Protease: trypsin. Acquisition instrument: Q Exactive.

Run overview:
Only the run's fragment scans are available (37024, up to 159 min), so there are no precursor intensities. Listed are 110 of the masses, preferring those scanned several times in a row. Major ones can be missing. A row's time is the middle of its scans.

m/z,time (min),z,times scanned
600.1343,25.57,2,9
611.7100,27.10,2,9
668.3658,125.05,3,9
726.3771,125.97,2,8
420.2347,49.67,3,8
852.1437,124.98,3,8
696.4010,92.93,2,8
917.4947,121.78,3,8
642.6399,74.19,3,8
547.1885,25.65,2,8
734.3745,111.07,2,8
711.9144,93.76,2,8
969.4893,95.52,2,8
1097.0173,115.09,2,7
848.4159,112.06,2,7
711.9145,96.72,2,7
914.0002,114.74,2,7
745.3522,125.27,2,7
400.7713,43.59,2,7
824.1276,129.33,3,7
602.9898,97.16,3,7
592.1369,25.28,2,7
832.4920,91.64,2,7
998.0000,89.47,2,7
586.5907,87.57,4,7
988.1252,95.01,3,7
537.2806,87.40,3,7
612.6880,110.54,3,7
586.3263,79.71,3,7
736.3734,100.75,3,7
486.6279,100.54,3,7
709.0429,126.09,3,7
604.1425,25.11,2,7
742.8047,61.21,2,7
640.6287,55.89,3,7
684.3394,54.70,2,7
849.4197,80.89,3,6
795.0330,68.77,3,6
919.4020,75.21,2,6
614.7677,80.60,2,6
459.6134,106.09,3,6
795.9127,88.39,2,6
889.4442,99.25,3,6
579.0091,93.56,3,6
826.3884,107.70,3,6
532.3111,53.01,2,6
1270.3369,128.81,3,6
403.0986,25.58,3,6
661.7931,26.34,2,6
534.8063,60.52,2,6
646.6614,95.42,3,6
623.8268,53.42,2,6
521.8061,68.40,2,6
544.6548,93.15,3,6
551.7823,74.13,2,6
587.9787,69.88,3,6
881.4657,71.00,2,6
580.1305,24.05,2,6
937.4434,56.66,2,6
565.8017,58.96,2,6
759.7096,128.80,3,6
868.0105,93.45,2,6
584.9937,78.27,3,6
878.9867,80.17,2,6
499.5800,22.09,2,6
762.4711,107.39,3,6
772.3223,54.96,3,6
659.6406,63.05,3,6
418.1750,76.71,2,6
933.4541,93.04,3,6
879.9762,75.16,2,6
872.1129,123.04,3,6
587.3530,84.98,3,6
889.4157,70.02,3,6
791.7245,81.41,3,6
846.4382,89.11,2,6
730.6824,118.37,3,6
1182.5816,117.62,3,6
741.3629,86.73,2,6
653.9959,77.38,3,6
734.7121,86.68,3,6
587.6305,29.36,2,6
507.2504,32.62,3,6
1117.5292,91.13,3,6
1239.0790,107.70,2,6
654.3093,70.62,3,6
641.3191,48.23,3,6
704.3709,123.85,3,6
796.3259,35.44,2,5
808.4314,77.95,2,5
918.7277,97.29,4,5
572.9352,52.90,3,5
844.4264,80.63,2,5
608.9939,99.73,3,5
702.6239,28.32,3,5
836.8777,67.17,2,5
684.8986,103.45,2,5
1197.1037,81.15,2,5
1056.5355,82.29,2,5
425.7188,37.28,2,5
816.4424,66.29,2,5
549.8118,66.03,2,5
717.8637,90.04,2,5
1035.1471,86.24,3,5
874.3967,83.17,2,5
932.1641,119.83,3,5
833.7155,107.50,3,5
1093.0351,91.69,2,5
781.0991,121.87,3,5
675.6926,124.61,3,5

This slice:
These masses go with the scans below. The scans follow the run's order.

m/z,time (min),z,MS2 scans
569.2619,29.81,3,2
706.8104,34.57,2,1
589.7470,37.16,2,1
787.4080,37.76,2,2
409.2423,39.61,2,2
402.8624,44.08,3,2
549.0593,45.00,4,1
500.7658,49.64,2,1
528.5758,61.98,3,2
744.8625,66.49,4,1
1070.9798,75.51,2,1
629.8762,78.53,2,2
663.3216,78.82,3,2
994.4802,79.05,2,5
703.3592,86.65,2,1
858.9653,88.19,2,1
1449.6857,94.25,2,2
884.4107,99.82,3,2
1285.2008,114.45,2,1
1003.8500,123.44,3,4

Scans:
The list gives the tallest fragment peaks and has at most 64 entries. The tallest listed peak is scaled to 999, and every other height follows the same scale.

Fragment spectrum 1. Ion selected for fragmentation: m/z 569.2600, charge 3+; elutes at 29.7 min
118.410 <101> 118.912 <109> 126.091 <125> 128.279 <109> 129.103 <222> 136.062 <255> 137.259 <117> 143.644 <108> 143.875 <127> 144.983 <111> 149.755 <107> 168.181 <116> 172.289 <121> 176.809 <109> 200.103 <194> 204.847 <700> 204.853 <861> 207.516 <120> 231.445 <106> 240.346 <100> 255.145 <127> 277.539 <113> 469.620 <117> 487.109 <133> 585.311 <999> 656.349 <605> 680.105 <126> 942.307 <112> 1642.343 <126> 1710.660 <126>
Candidate: unidentified

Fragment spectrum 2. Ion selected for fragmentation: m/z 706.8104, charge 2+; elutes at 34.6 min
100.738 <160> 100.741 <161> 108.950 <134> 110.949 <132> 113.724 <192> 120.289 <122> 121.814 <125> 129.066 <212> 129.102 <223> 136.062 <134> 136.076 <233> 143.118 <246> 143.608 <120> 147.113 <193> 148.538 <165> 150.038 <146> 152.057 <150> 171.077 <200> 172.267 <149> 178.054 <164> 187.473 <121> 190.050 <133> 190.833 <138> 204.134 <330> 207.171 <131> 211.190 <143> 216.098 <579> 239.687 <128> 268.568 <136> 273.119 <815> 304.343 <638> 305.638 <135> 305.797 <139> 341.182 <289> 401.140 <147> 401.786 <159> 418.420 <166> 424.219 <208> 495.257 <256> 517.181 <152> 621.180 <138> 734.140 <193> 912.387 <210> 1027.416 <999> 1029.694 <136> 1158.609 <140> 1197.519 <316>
Candidate: TNGIDC[Carbamidomethyl]QEAGYGK
Probability: 99%
Labelled peaks: 147.113 is y1; 204.134 is y2; 424.219 is y4; 495.257 is y5; 912.387 is y8; 1027.416 is y9; 1197.519 is y11; 216.098 is b2; 273.119 is b3; 129.102 is y1-H2O; 136.076 is Y immonium

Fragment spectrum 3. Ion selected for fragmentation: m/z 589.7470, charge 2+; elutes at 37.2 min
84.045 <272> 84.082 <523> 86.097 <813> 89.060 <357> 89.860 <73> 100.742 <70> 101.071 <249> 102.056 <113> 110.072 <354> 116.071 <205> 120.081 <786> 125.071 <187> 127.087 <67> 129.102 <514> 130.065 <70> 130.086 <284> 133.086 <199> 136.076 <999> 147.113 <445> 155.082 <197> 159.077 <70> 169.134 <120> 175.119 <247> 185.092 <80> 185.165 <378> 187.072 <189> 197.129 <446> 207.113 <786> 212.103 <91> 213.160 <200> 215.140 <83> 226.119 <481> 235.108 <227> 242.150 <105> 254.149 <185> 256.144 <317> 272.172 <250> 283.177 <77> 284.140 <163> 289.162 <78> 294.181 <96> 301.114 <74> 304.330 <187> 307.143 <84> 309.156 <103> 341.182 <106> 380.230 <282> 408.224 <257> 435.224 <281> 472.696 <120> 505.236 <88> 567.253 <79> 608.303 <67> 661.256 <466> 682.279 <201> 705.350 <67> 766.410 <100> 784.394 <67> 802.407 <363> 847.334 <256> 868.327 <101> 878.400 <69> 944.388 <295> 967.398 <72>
Candidate: no peptide assigned

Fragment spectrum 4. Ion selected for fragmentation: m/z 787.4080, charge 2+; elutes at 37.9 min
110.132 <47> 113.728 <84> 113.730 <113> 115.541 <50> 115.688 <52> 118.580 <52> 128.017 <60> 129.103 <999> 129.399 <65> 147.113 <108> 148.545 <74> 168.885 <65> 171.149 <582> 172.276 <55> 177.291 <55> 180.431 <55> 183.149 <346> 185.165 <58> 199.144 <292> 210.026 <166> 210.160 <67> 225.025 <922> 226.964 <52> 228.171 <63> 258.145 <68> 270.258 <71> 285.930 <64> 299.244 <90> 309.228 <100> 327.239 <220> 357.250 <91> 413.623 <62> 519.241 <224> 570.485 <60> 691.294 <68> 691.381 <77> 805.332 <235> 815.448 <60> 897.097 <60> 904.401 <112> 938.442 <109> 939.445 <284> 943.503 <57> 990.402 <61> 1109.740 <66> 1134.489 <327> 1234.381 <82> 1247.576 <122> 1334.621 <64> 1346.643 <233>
Candidate: KVVITEVNGDAGDEK
Probability: 99%
Labelled peaks: 147.113 is y1; 519.241 is y5; 691.294 is y7; 805.332 is y8; 904.401 is y9; 1134.489 is y11; 1247.576 is y12; 1346.643 is y13; 228.171 is b2; 327.239 is b3; 129.103 is y1-H2O; 258.145 is y2-H2O; 210.160 is b2-H2O; 309.228 is b3-H2O; 299.244 is a3

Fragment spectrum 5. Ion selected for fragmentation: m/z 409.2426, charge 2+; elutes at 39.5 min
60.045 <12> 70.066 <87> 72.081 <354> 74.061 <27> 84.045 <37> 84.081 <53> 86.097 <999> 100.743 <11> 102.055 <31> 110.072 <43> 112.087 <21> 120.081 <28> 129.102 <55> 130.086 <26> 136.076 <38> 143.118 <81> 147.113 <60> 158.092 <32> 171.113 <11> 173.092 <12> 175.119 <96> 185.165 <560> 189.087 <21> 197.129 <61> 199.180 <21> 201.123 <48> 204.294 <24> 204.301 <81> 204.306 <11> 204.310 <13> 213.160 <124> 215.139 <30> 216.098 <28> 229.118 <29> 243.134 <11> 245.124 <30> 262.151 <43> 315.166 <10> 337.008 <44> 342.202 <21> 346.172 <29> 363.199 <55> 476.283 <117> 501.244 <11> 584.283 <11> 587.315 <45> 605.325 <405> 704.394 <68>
Candidate: LVELTSR
Probability: 95%
Labelled peaks: 175.119 is y1; 262.151 is y2; 363.199 is y3; 476.283 is y4; 605.325 is y5; 704.394 is y6; 213.160 is b2; 342.202 is b3; 158.092 is y1-NH3; 245.124 is y2-NH3; 346.172 is y3-NH3; 587.315 is y5-H2O; 185.165 is a2; 189.087 is TS internal; 197.129 is LT-H2O internal; 201.123 is VE-CO internal; 215.139 is LT internal; 229.118 is VE internal; 243.134 is EL internal; 60.045 is S immonium; 72.081 is V immonium; 74.061 is T immonium; 84.045 is E-H2O immonium; 86.097 is L/I immonium; 102.055 is E immonium; 112.087 is R-NH3 immonium

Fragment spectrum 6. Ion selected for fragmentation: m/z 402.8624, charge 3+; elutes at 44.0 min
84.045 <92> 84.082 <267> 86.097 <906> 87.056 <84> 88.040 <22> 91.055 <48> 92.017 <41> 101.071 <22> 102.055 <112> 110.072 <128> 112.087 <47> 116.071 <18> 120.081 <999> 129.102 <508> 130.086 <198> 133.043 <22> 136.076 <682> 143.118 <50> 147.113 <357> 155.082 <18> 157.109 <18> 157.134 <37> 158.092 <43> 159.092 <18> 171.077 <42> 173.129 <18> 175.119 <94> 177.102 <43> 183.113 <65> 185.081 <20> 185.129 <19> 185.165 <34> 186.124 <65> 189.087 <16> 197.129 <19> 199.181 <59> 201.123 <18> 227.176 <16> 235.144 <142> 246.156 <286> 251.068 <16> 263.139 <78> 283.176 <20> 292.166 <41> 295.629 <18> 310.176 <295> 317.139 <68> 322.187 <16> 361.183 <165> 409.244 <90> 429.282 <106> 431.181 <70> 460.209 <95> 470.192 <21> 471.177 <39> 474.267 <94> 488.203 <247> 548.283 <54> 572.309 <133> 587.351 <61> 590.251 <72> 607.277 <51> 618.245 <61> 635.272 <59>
Candidate: RC[Carbamidomethyl]NGFYVYK
Probability: 99%
Labelled peaks: 147.113 is y1; 310.176 is y2; 409.244 is y3; 572.309 is y4; 317.139 is b2; 431.181 is b3; 488.203 is b4; 635.272 is b5; 129.102 is y1-H2O; 130.086 is y1-NH3; 292.166 is y2-H2O; 470.192 is b4-H2O; 471.177 is b4-NH3; 618.245 is b5-NH3; 460.209 is a4; 607.277 is a5; 235.144 is YV-CO internal; 263.139 is YV internal; 84.082 is K-NH3 immonium; 87.056 is N immonium; 112.087 is R-NH3 immonium; 120.081 is F immonium; 133.043 is C(cam) immonium; 136.076 is Y immonium

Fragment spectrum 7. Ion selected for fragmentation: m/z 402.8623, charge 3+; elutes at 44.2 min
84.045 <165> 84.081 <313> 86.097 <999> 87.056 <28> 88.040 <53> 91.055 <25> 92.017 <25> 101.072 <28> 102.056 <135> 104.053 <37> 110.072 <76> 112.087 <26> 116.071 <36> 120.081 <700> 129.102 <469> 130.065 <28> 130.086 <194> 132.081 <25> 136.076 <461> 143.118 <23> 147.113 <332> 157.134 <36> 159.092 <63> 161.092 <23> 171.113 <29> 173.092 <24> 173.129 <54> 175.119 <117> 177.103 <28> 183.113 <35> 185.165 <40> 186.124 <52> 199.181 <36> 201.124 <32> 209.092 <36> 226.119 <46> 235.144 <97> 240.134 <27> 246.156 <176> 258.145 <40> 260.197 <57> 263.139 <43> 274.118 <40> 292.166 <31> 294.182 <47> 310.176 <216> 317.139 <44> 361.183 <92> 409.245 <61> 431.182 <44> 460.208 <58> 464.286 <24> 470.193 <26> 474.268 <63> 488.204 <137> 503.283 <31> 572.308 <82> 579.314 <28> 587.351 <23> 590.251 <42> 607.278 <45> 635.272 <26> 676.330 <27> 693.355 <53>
Same precursor as scan 6 and at about the same time. Shared peaks include scan 6's b2, b3, b4, b5, y1, y2, y3 and y4.
Candidate: RC[Carbamidomethyl]NGFYVYK
Probability: 99%
Labelled peaks: 147.113 is y1; 310.176 is y2; 409.245 is y3; 572.308 is y4; 317.139 is b2; 431.182 is b3; 488.204 is b4; 635.272 is b5; 129.102 is y1-H2O; 130.086 is y1-NH3; 292.166 is y2-H2O; 470.193 is b4-H2O; 460.208 is a4; 607.278 is a5; 84.081 is K-NH3 immonium; 87.056 is N immonium; 112.087 is R-NH3 immonium; 120.081 is F immonium; 136.076 is Y immonium

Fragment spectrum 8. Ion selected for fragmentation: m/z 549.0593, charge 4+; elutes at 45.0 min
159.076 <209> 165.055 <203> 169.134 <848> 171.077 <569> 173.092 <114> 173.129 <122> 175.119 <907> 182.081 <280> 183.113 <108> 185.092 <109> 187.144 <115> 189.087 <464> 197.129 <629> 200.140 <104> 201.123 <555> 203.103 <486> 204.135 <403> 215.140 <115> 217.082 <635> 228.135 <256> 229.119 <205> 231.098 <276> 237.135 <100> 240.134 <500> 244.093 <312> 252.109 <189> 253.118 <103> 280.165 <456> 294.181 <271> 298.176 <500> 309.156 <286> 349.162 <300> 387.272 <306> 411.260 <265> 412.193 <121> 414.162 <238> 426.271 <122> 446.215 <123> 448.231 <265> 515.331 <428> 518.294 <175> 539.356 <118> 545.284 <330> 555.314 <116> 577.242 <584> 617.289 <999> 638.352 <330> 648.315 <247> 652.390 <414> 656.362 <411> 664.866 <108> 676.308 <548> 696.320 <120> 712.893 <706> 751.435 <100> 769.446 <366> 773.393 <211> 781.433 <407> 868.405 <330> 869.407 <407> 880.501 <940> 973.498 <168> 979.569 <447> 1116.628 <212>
Candidate: TEKPVTLPPNHVVEHQIVR
Probability: 99%
Labelled peaks: 175.119 is y1; 387.272 is y3; 515.331 is y4; 652.390 is y5; 781.433 is y6; 880.501 is y7; 979.569 is y8; 1116.628 is y9; 712.893 is y12++; 231.098 is b2; 555.314 is b5; 656.362 is b6; 769.446 is b7; 638.352 is b6-H2O; 751.435 is b7-H2O; 203.103 is a2; 280.165 is PVT-H2O internal; 298.176 is PVT internal; 309.156 is PPN internal; 349.162 is PNH internal; 411.260 is PVTL internal; 426.271 is KPVT internal; 446.215 is PPNH internal; 448.231 is PNHV internal; 545.284 is PPNHV internal

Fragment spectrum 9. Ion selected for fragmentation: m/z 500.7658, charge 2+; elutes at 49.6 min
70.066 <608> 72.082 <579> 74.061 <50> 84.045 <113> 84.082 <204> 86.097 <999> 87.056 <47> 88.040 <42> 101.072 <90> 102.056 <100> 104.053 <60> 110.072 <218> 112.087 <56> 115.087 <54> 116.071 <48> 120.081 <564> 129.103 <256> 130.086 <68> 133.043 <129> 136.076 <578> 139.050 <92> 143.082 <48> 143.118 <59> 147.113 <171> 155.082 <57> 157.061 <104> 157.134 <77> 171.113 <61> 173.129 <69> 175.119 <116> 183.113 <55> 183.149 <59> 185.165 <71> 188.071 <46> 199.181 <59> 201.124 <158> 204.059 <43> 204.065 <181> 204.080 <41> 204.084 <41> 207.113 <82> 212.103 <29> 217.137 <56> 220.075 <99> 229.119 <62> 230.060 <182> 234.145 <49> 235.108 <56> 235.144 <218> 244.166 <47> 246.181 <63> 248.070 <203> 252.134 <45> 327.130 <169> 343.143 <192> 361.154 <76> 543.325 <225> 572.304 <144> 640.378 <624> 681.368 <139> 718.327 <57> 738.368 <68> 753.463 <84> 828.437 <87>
Candidate: C[Carbamidomethyl]SLPPLTGR
Probability: 99%
Labelled peaks: 175.119 is y1; 543.325 is y5; 640.378 is y6; 753.463 is y7; 248.070 is b2; 361.154 is b3; 230.060 is b2-H2O; 343.143 is b3-H2O; 133.043 is a1; 220.075 is a2; 70.066 is P immonium; 74.061 is T immonium; 86.097 is L/I immonium; 112.087 is R-NH3 immonium

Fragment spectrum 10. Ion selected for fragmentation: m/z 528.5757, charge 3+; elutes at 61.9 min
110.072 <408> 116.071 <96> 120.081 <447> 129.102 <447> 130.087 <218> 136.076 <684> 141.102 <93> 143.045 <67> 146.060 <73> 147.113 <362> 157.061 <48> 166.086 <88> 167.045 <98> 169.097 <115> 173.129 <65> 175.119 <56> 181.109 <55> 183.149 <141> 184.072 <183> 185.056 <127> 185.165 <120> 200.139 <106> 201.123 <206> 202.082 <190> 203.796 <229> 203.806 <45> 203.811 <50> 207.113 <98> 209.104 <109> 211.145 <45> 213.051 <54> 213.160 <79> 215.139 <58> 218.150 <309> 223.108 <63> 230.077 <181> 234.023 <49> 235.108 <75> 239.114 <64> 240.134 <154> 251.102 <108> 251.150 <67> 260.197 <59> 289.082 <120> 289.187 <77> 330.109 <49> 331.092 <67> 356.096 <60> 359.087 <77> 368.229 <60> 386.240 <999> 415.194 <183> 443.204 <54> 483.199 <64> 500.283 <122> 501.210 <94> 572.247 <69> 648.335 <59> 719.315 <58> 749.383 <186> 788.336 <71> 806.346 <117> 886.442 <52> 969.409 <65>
Candidate: NDYSFAHTFDPAAK
Probability: 99%
Labelled peaks: 147.113 is y1; 218.150 is y2; 289.187 is y3; 386.240 is y4; 648.335 is y6; 749.383 is y7; 886.442 is y8; 230.077 is b2; 129.102 is y1-H2O; 130.087 is y1-NH3; 200.139 is y2-H2O; 201.123 is y2-NH3; 368.229 is y4-H2O; 213.051 is b2-NH3; 202.082 is a2; 141.102 is PA-CO internal; 169.097 is PA internal; 181.109 is AH-CO internal; 207.113 is SF-CO internal; 209.104 is AH internal; 223.108 is YS-CO internal; 235.108 is SF internal; 239.114 is HT internal; 240.134 is PAA internal; 251.102 is YS internal; 443.204 is SFAH internal; 501.210 is HTFD internal; 110.072 is H immonium; 120.081 is F immonium; 136.076 is Y immonium

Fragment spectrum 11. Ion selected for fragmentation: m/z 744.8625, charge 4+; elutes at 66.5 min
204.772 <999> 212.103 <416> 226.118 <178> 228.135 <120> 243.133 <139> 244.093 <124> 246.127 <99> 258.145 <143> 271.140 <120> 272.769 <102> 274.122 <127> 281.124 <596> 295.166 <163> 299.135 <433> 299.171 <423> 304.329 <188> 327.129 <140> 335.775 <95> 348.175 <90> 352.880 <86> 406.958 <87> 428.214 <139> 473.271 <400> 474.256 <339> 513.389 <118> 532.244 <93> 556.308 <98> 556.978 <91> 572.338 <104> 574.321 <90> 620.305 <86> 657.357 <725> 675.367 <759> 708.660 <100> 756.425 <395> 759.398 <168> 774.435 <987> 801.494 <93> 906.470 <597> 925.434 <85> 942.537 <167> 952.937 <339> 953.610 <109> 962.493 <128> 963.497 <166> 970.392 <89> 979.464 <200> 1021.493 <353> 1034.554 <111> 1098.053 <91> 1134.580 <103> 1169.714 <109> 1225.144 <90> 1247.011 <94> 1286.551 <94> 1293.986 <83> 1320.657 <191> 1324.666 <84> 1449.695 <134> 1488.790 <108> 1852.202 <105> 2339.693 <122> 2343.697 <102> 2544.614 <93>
Candidate: KTSGVTTVPSNPNDEEWIDFREPTEK
Probability: 90%
Labelled peaks: 474.256 is y4; 759.398 is y6; 906.470 is y7; 1021.493 is y8; 1134.580 is y9; 1320.657 is y10; 1449.695 is y11; 952.937 is y15++; 473.271 is b5; 574.321 is b6; 675.367 is b7; 774.435 is b8; 258.145 is y2-H2O; 299.171 is b3-H2O; 228.135 is b5-H2O++; 556.308 is b6-H2O; 657.357 is b7-H2O; 756.425 is b8-H2O; 212.103 is NP internal; 281.124 is PSN-H2O internal; 299.135 is PSN internal; 327.129 is PND internal

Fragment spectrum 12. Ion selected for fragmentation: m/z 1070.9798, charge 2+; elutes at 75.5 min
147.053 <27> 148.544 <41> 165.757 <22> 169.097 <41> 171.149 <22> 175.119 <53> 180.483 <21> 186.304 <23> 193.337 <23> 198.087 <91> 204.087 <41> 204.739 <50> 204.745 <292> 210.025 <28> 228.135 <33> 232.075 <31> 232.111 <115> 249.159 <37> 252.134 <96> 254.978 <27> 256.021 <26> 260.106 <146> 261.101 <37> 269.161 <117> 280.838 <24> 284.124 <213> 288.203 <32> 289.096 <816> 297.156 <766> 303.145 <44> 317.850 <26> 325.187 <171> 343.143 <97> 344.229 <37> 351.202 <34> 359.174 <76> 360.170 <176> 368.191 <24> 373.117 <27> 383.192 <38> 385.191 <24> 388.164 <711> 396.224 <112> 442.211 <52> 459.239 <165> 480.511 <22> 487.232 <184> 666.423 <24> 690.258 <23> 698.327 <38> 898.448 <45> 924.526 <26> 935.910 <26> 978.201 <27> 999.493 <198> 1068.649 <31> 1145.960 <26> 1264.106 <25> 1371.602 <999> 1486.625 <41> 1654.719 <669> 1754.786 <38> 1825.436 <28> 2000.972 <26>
Candidate: GAC[Carbamidomethyl]VVPADPC[Carbamidomethyl]DTSIC[Carbamidomethyl]SYLR
Probability: 99%
Labelled peaks: 175.119 is y1; 288.203 is y2; 698.327 is y5; 898.448 is y7; 999.493 is y8; 1371.602 is y11; 1486.625 is y12; 1654.719 is y14; 289.096 is b3; 388.164 is b4; 487.232 is b5; 261.101 is a3; 360.170 is a4; 459.239 is a5; 169.097 is PA internal; 232.075 is AC[Carbamidomethyl] internal; 232.111 is C[Carbamidomethyl]V-CO internal; 260.106 is C[Carbamidomethyl]V internal; 284.124 is PAD internal; 359.174 is C[Carbamidomethyl]VV internal; 373.117 is DPC[Carbamidomethyl] internal; 383.192 is VPAD internal

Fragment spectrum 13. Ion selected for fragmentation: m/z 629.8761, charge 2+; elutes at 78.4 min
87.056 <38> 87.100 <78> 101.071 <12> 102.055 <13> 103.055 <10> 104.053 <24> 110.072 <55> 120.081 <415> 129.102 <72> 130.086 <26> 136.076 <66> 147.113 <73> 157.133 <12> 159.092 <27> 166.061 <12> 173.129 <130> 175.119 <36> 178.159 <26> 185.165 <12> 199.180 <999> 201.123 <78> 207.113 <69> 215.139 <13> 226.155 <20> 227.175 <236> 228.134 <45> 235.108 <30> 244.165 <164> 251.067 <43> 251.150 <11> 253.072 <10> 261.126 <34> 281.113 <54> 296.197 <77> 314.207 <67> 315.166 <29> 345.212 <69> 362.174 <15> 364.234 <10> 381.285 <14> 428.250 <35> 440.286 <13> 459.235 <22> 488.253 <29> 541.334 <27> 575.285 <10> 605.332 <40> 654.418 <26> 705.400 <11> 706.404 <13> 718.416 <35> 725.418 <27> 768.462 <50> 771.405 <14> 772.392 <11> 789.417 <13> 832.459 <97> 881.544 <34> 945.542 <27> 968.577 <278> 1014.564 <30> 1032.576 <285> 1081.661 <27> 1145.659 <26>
Candidate: IISLNLM[Oxidation]LTPK
Probability: 99%
Labelled peaks: 147.113 is y1; 244.165 is y2; 345.212 is y3; 605.332 is y5; 718.416 is y6; 832.459 is y7; 945.542 is y8; 1032.576 is y9; 1145.659 is y10; 227.175 is b2; 314.207 is b3; 541.334 is b5; 654.418 is b6; 129.102 is y1-H2O; 130.086 is y1-NH3; 226.155 is y2-H2O; 440.286 is y4-H2O; 768.462 is y7-CH4SO; 881.544 is y8-CH4SO; 968.577 is y9-CH4SO; 1014.564 is y9-H2O; 1081.661 is y10-CH4SO; 296.197 is b3-H2O; 199.180 is a2; 173.129 is IS-CO internal; 201.123 is IS internal; 215.139 is LT internal; 228.134 is LN internal; 261.126 is LM[Oxidation] internal; 315.166 is SLN internal; 362.174 is M[Oxidation]LT internal; 428.250 is ISLN internal; 488.253 is LNLM[Oxidation] internal; 87.056 is N immonium; 104.053 is M immonium

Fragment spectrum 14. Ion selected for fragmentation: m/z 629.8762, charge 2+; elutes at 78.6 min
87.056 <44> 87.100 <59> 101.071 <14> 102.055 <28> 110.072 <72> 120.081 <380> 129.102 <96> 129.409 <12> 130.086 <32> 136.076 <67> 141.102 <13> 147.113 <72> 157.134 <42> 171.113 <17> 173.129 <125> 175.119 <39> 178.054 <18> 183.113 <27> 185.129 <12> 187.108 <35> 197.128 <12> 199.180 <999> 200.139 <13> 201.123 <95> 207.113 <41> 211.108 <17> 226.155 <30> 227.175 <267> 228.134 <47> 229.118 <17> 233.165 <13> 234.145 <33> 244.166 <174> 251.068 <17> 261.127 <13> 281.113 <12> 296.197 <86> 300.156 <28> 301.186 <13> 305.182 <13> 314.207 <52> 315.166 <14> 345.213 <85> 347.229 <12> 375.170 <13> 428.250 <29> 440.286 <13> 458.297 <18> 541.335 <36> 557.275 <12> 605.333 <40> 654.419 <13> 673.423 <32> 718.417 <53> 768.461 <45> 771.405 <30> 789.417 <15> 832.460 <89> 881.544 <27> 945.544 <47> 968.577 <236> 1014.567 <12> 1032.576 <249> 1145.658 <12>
The same precursor as scan 13 and at about the same time. The peaks in common include scan 13's y2, y3, y5, y6, y7, y8, y9 and y10.
Candidate: IISLNLM[Oxidation]LTPK
Probability: 99%
Labelled peaks: 147.113 is y1; 244.166 is y2; 345.213 is y3; 458.297 is y4; 605.333 is y5; 718.417 is y6; 832.460 is y7; 945.544 is y8; 1032.576 is y9; 1145.658 is y10; 227.175 is b2; 314.207 is b3; 541.335 is b5; 654.419 is b6; 129.102 is y1-H2O; 130.086 is y1-NH3; 226.155 is y2-H2O; 440.286 is y4-H2O; 768.461 is y7-CH4SO; 881.544 is y8-CH4SO; 968.577 is y9-CH4SO; 1014.567 is y9-H2O; 296.197 is b3-H2O; 199.180 is a2; 173.129 is IS-CO internal; 183.113 is IS-H2O internal; 200.139 is LN-CO internal; 201.123 is IS internal; 228.134 is LN internal; 261.127 is LM[Oxidation] internal; 315.166 is SLN internal; 375.170 is NLM[Oxidation] internal; 428.250 is ISLN internal; 87.056 is N immonium

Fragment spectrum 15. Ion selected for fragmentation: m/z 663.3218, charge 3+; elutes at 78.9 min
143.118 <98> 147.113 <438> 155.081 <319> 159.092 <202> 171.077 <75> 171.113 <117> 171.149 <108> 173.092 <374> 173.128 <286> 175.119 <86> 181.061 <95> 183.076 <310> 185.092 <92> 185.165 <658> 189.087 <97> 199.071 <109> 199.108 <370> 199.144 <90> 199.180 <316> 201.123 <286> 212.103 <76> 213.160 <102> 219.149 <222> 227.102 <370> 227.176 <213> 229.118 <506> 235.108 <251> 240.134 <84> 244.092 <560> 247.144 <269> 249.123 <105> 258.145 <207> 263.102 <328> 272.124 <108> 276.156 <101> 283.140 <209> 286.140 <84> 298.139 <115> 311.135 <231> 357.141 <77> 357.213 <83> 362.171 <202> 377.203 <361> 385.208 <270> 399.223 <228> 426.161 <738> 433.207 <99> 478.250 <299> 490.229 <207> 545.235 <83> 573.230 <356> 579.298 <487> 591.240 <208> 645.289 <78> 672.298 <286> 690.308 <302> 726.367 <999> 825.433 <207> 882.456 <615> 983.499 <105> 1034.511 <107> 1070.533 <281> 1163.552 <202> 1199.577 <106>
Candidate: EAGADFVVESTGVFTTTEK
Probability: 99%
Labelled peaks: 147.113 is y1; 276.156 is y2; 377.203 is y3; 478.250 is y4; 579.298 is y5; 726.367 is y6; 825.433 is y7; 882.456 is y8; 983.499 is y9; 1070.533 is y10; 1199.577 is y11; 591.240 is b6; 690.308 is b7; 258.145 is y2-H2O; 183.076 is b2-H2O; 311.135 is b4-H2O; 426.161 is b5-H2O; 573.230 is b6-H2O; 672.298 is b7-H2O; 173.092 is a2; 171.077 is ST-H2O internal; 171.149 is VV-CO internal; 189.087 is ST internal; 199.144 is VV internal; 201.123 is VE-CO internal; 219.149 is FV-CO internal; 229.118 is VE internal; 235.108 is DF-CO internal; 244.092 is GAD internal; 247.144 is FV internal; 249.123 is FT internal; 263.102 is DF internal; 362.171 is DFV internal; 433.207 is ADFV internal

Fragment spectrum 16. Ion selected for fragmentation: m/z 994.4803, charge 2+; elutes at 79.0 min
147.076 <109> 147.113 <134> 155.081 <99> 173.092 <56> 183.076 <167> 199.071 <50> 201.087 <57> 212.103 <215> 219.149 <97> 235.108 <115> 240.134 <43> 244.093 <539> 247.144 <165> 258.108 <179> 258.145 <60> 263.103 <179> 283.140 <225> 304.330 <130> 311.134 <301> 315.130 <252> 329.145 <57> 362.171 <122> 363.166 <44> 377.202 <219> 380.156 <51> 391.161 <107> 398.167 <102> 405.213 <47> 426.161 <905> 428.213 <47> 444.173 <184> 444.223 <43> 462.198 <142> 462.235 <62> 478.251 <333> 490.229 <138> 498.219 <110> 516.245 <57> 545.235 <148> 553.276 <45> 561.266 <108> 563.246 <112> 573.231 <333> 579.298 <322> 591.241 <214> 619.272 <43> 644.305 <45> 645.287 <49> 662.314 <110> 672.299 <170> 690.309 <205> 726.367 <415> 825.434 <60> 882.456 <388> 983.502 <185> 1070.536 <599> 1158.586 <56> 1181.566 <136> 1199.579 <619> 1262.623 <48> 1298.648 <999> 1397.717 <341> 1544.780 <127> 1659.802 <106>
The same neutral mass as scan 15, in a different charge state and at about the same time. Shared peaks include that scan's y4, y5, y6, y7, y8, y9, y10 and y11.
Candidate: EAGADFVVESTGVFTTTEK
Probability: 99%
Labelled peaks: 147.113 is y1; 377.202 is y3; 478.251 is y4; 579.298 is y5; 726.367 is y6; 825.434 is y7; 882.456 is y8; 983.502 is y9; 1070.536 is y10; 1199.579 is y11; 1298.648 is y12; 1397.717 is y13; 1544.780 is y14; 1659.802 is y15; 201.087 is b2; 258.108 is b3; 329.145 is b4; 444.173 is b5; 591.241 is b6; 690.309 is b7; 258.145 is y2-H2O; 1181.566 is y11-H2O; 183.076 is b2-H2O; 311.134 is b4-H2O; 426.161 is b5-H2O; 573.231 is b6-H2O; 672.299 is b7-H2O; 173.092 is a2; 563.246 is a6; 662.314 is a7; 219.149 is FV-CO internal; 235.108 is DF-CO internal; 244.093 is GAD internal; 247.144 is FV internal; 263.103 is DF internal; 315.130 is AGAD internal; 362.171 is DFV internal; 391.161 is GADF internal; 405.213 is TGVF internal

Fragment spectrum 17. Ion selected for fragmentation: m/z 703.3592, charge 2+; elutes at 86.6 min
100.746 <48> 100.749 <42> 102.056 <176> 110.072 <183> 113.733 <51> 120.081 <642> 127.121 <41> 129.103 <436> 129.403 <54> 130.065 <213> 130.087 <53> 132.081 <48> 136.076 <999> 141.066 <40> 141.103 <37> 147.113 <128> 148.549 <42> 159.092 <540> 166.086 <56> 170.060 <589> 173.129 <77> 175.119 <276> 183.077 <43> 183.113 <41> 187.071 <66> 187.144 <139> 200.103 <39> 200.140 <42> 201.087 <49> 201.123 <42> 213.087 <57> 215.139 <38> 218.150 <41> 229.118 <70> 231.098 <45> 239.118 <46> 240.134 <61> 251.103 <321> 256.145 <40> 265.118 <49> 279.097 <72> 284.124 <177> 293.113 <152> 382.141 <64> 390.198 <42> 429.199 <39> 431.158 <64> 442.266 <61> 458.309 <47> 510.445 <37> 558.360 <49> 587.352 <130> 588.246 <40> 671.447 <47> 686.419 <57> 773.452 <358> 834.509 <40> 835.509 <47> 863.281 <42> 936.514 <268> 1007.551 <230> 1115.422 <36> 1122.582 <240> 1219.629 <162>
Candidate: WPDAYSVEGILR
Probability: 99%
Labelled peaks: 175.119 is y1; 458.309 is y4; 587.352 is y5; 686.419 is y6; 773.452 is y7; 936.514 is y8; 1007.551 is y9; 1122.582 is y10; 1219.629 is y11; 256.145 is a2; 284.124 is PDA internal; 102.056 is E immonium; 136.076 is Y immonium; 159.092 is W immonium

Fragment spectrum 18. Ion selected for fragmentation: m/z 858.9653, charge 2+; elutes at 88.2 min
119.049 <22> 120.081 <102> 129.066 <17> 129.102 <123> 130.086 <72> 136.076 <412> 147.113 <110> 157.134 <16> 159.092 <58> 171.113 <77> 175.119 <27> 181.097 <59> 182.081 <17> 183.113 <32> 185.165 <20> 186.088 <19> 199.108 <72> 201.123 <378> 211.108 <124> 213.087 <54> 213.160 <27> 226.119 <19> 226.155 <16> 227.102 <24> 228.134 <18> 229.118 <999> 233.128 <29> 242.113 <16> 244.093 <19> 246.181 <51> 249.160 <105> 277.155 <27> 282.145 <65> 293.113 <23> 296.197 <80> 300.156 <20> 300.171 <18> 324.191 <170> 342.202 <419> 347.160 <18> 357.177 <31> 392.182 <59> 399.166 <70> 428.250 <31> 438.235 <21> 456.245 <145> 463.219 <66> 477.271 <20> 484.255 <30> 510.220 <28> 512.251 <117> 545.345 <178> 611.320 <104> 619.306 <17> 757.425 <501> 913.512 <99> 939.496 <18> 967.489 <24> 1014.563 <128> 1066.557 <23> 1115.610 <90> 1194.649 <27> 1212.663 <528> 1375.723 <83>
Candidate: EVIYPTTGVPDWLVK
Probability: 99%
Labelled peaks: 147.113 is y1; 246.181 is y2; 545.345 is y4; 757.425 is y6; 913.512 is y8; 1014.563 is y9; 1115.610 is y10; 1212.663 is y11; 1375.723 is y12; 229.118 is b2; 342.202 is b3; 129.102 is y1-H2O; 130.086 is y1-NH3; 1194.649 is y11-H2O; 211.108 is b2-H2O; 324.191 is b3-H2O; 201.123 is a2; 171.113 is PT-CO internal; 181.097 is PT-H2O internal; 185.165 is VI-CO internal; 199.108 is PT internal; 213.087 is PD internal; 213.160 is VI internal; 249.160 is IY-CO internal; 277.155 is IY internal; 282.145 is PTT-H2O internal; 300.156 is PTT internal; 300.171 is WL internal; 357.177 is PTTG internal; 399.166 is PDW internal; 456.245 is PTTGV internal; 463.219 is YPTT internal; 512.251 is PDWL internal; 611.320 is PDWLV internal; 136.076 is Y immonium; 159.092 is W immonium

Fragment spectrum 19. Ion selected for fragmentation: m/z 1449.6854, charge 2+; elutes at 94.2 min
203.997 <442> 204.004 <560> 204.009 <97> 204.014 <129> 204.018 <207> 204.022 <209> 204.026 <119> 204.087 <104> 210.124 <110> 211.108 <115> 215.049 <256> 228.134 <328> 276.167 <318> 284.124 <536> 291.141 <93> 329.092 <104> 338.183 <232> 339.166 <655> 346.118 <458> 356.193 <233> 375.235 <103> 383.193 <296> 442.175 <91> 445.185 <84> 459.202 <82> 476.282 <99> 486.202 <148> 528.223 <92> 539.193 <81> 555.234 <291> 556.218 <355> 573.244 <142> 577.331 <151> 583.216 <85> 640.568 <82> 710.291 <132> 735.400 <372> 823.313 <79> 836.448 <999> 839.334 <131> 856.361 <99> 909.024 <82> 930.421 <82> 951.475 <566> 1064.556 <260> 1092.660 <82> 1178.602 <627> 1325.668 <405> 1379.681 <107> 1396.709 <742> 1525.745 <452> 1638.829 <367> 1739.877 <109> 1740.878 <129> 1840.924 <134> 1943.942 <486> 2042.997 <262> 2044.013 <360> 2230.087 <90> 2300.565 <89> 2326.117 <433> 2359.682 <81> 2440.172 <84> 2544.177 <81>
Candidate: QVQCNPGEVCTTLEAFNLDTGTTTVTR
Probability: 99%
Labelled peaks: 276.167 is y2; 375.235 is y3; 476.282 is y4; 577.331 is y5; 735.400 is y7; 836.448 is y8; 951.475 is y9; 1064.556 is y10; 1178.602 is y11; 1325.668 is y12; 1396.709 is y13; 1525.745 is y14; 1638.829 is y15; 1739.877 is y16; 1840.924 is y17; 1943.942 is y18; 2042.997 is y19; 2326.117 is y22; 2440.172 is y23; 228.134 is b2; 356.193 is b3; 459.202 is b4; 573.244 is b5; 856.361 is b8; 1379.681 is y13-NH3; 210.124 is b2-H2O; 211.108 is b2-NH3; 338.183 is b3-H2O; 339.166 is b3-NH3; 442.175 is b4-NH3; 555.234 is b5-H2O; 556.218 is b5-NH3; 710.291 is b7-NH3; 839.334 is b8-NH3; 284.124 is PGE internal; 346.118 is QCN internal; 383.193 is PGEV internal; 445.185 is VQCN internal; 486.202 is PGEVC internal; 1740.878 is y16 isotope; 2044.013 is y19 isotope

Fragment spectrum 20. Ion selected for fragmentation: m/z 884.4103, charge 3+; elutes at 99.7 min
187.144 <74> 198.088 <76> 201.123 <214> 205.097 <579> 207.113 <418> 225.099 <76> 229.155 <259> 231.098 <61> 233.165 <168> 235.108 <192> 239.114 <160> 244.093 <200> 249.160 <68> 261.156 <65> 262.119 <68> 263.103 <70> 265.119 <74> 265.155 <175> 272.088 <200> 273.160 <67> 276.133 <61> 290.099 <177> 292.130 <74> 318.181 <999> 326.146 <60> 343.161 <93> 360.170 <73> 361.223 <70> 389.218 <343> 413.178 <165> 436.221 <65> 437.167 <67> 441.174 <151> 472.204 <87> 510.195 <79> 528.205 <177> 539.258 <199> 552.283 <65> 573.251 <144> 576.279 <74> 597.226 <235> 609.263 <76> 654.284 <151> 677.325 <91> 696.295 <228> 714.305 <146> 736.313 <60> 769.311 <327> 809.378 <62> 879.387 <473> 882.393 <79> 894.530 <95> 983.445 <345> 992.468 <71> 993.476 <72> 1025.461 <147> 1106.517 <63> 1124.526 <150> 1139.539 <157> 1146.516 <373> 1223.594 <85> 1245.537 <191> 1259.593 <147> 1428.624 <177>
Candidate: GFLAYTEDQVVSSDFISDTHSSVF
Probability: 99%
Labelled peaks: 265.155 is y2; 576.279 is y5; 677.325 is y6; 879.387 is y8; 992.468 is y9; 1139.539 is y10; 1428.624 is y13; 205.097 is b2; 318.181 is b3; 389.218 is b4; 552.283 is b5; 1025.461 is b9; 1124.526 is b10; 1223.594 is b11; 1106.517 is b10-H2O; 361.223 is a4; 272.088 is SSD-H2O internal; 290.099 is SSD internal; 326.146 is THS internal; 343.161 is DQV internal; 413.178 is THSS internal; 437.167 is SSDF internal; 441.174 is SDTH internal; 472.204 is EDQV internal; 993.476 is y9 isotope

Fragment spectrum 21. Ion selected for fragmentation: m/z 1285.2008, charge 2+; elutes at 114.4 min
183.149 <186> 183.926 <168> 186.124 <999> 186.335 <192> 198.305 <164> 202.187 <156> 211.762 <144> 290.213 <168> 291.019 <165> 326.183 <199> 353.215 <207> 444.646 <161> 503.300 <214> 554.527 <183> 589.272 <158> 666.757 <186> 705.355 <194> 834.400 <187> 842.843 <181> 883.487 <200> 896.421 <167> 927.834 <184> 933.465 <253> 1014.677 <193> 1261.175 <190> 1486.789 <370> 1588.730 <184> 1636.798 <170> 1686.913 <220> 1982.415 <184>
Candidate: ASGKPITDLTVAQVLAAVESDGWLK
Probability: 90%
Labelled peaks: 503.300 is y4; 705.355 is y6; 834.400 is y7; 933.465 is y8; 1486.789 is y14; 1686.913 is y16; 883.487 is b9; 326.183 is b4-H2O

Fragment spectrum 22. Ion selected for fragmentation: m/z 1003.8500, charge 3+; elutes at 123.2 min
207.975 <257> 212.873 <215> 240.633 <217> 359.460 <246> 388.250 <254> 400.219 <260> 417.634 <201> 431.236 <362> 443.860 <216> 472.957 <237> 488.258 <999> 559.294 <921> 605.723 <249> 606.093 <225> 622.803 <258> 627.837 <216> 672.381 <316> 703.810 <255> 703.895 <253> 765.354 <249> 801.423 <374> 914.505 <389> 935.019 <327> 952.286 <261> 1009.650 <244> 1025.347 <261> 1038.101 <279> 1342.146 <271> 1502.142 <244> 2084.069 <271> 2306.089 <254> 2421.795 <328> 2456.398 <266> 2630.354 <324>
Candidate: unidentified

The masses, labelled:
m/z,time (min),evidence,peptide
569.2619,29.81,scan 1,unlabelled
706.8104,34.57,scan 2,TNGIDC[Carbamidomethyl]QEAGYGK
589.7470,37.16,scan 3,unlabelled
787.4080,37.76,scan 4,KVVITEVNGDAGDEK
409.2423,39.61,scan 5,LVELTSR
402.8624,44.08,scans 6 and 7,RC[Carbamidomethyl]NGFYVYK
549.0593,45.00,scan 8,TEKPVTLPPNHVVEHQIVR
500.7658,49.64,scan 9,C[Carbamidomethyl]SLPPLTGR
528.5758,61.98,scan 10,NDYSFAHTFDPAAK
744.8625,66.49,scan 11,KTSGVTTVPSNPNDEEWIDFREPTEK
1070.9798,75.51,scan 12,GAC[Carbamidomethyl]VVPADPC[Carbamidomethyl]DTSIC[Carbamidomethyl]SYLR
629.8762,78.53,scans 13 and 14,IISLNLM[Oxidation]LTPK
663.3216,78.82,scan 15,EAGADFVVESTGVFTTTEK
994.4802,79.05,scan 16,EAGADFVVESTGVFTTTEK
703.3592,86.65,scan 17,WPDAYSVEGILR
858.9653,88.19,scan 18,EVIYPTTGVPDWLVK
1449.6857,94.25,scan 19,QVQCNPGEVCTTLEAFNLDTGTTTVTR
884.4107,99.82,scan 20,GFLAYTEDQVVSSDFISDTHSSVF
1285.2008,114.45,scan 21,ASGKPITDLTVAQVLAAVESDGWLK
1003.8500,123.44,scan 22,unlabelled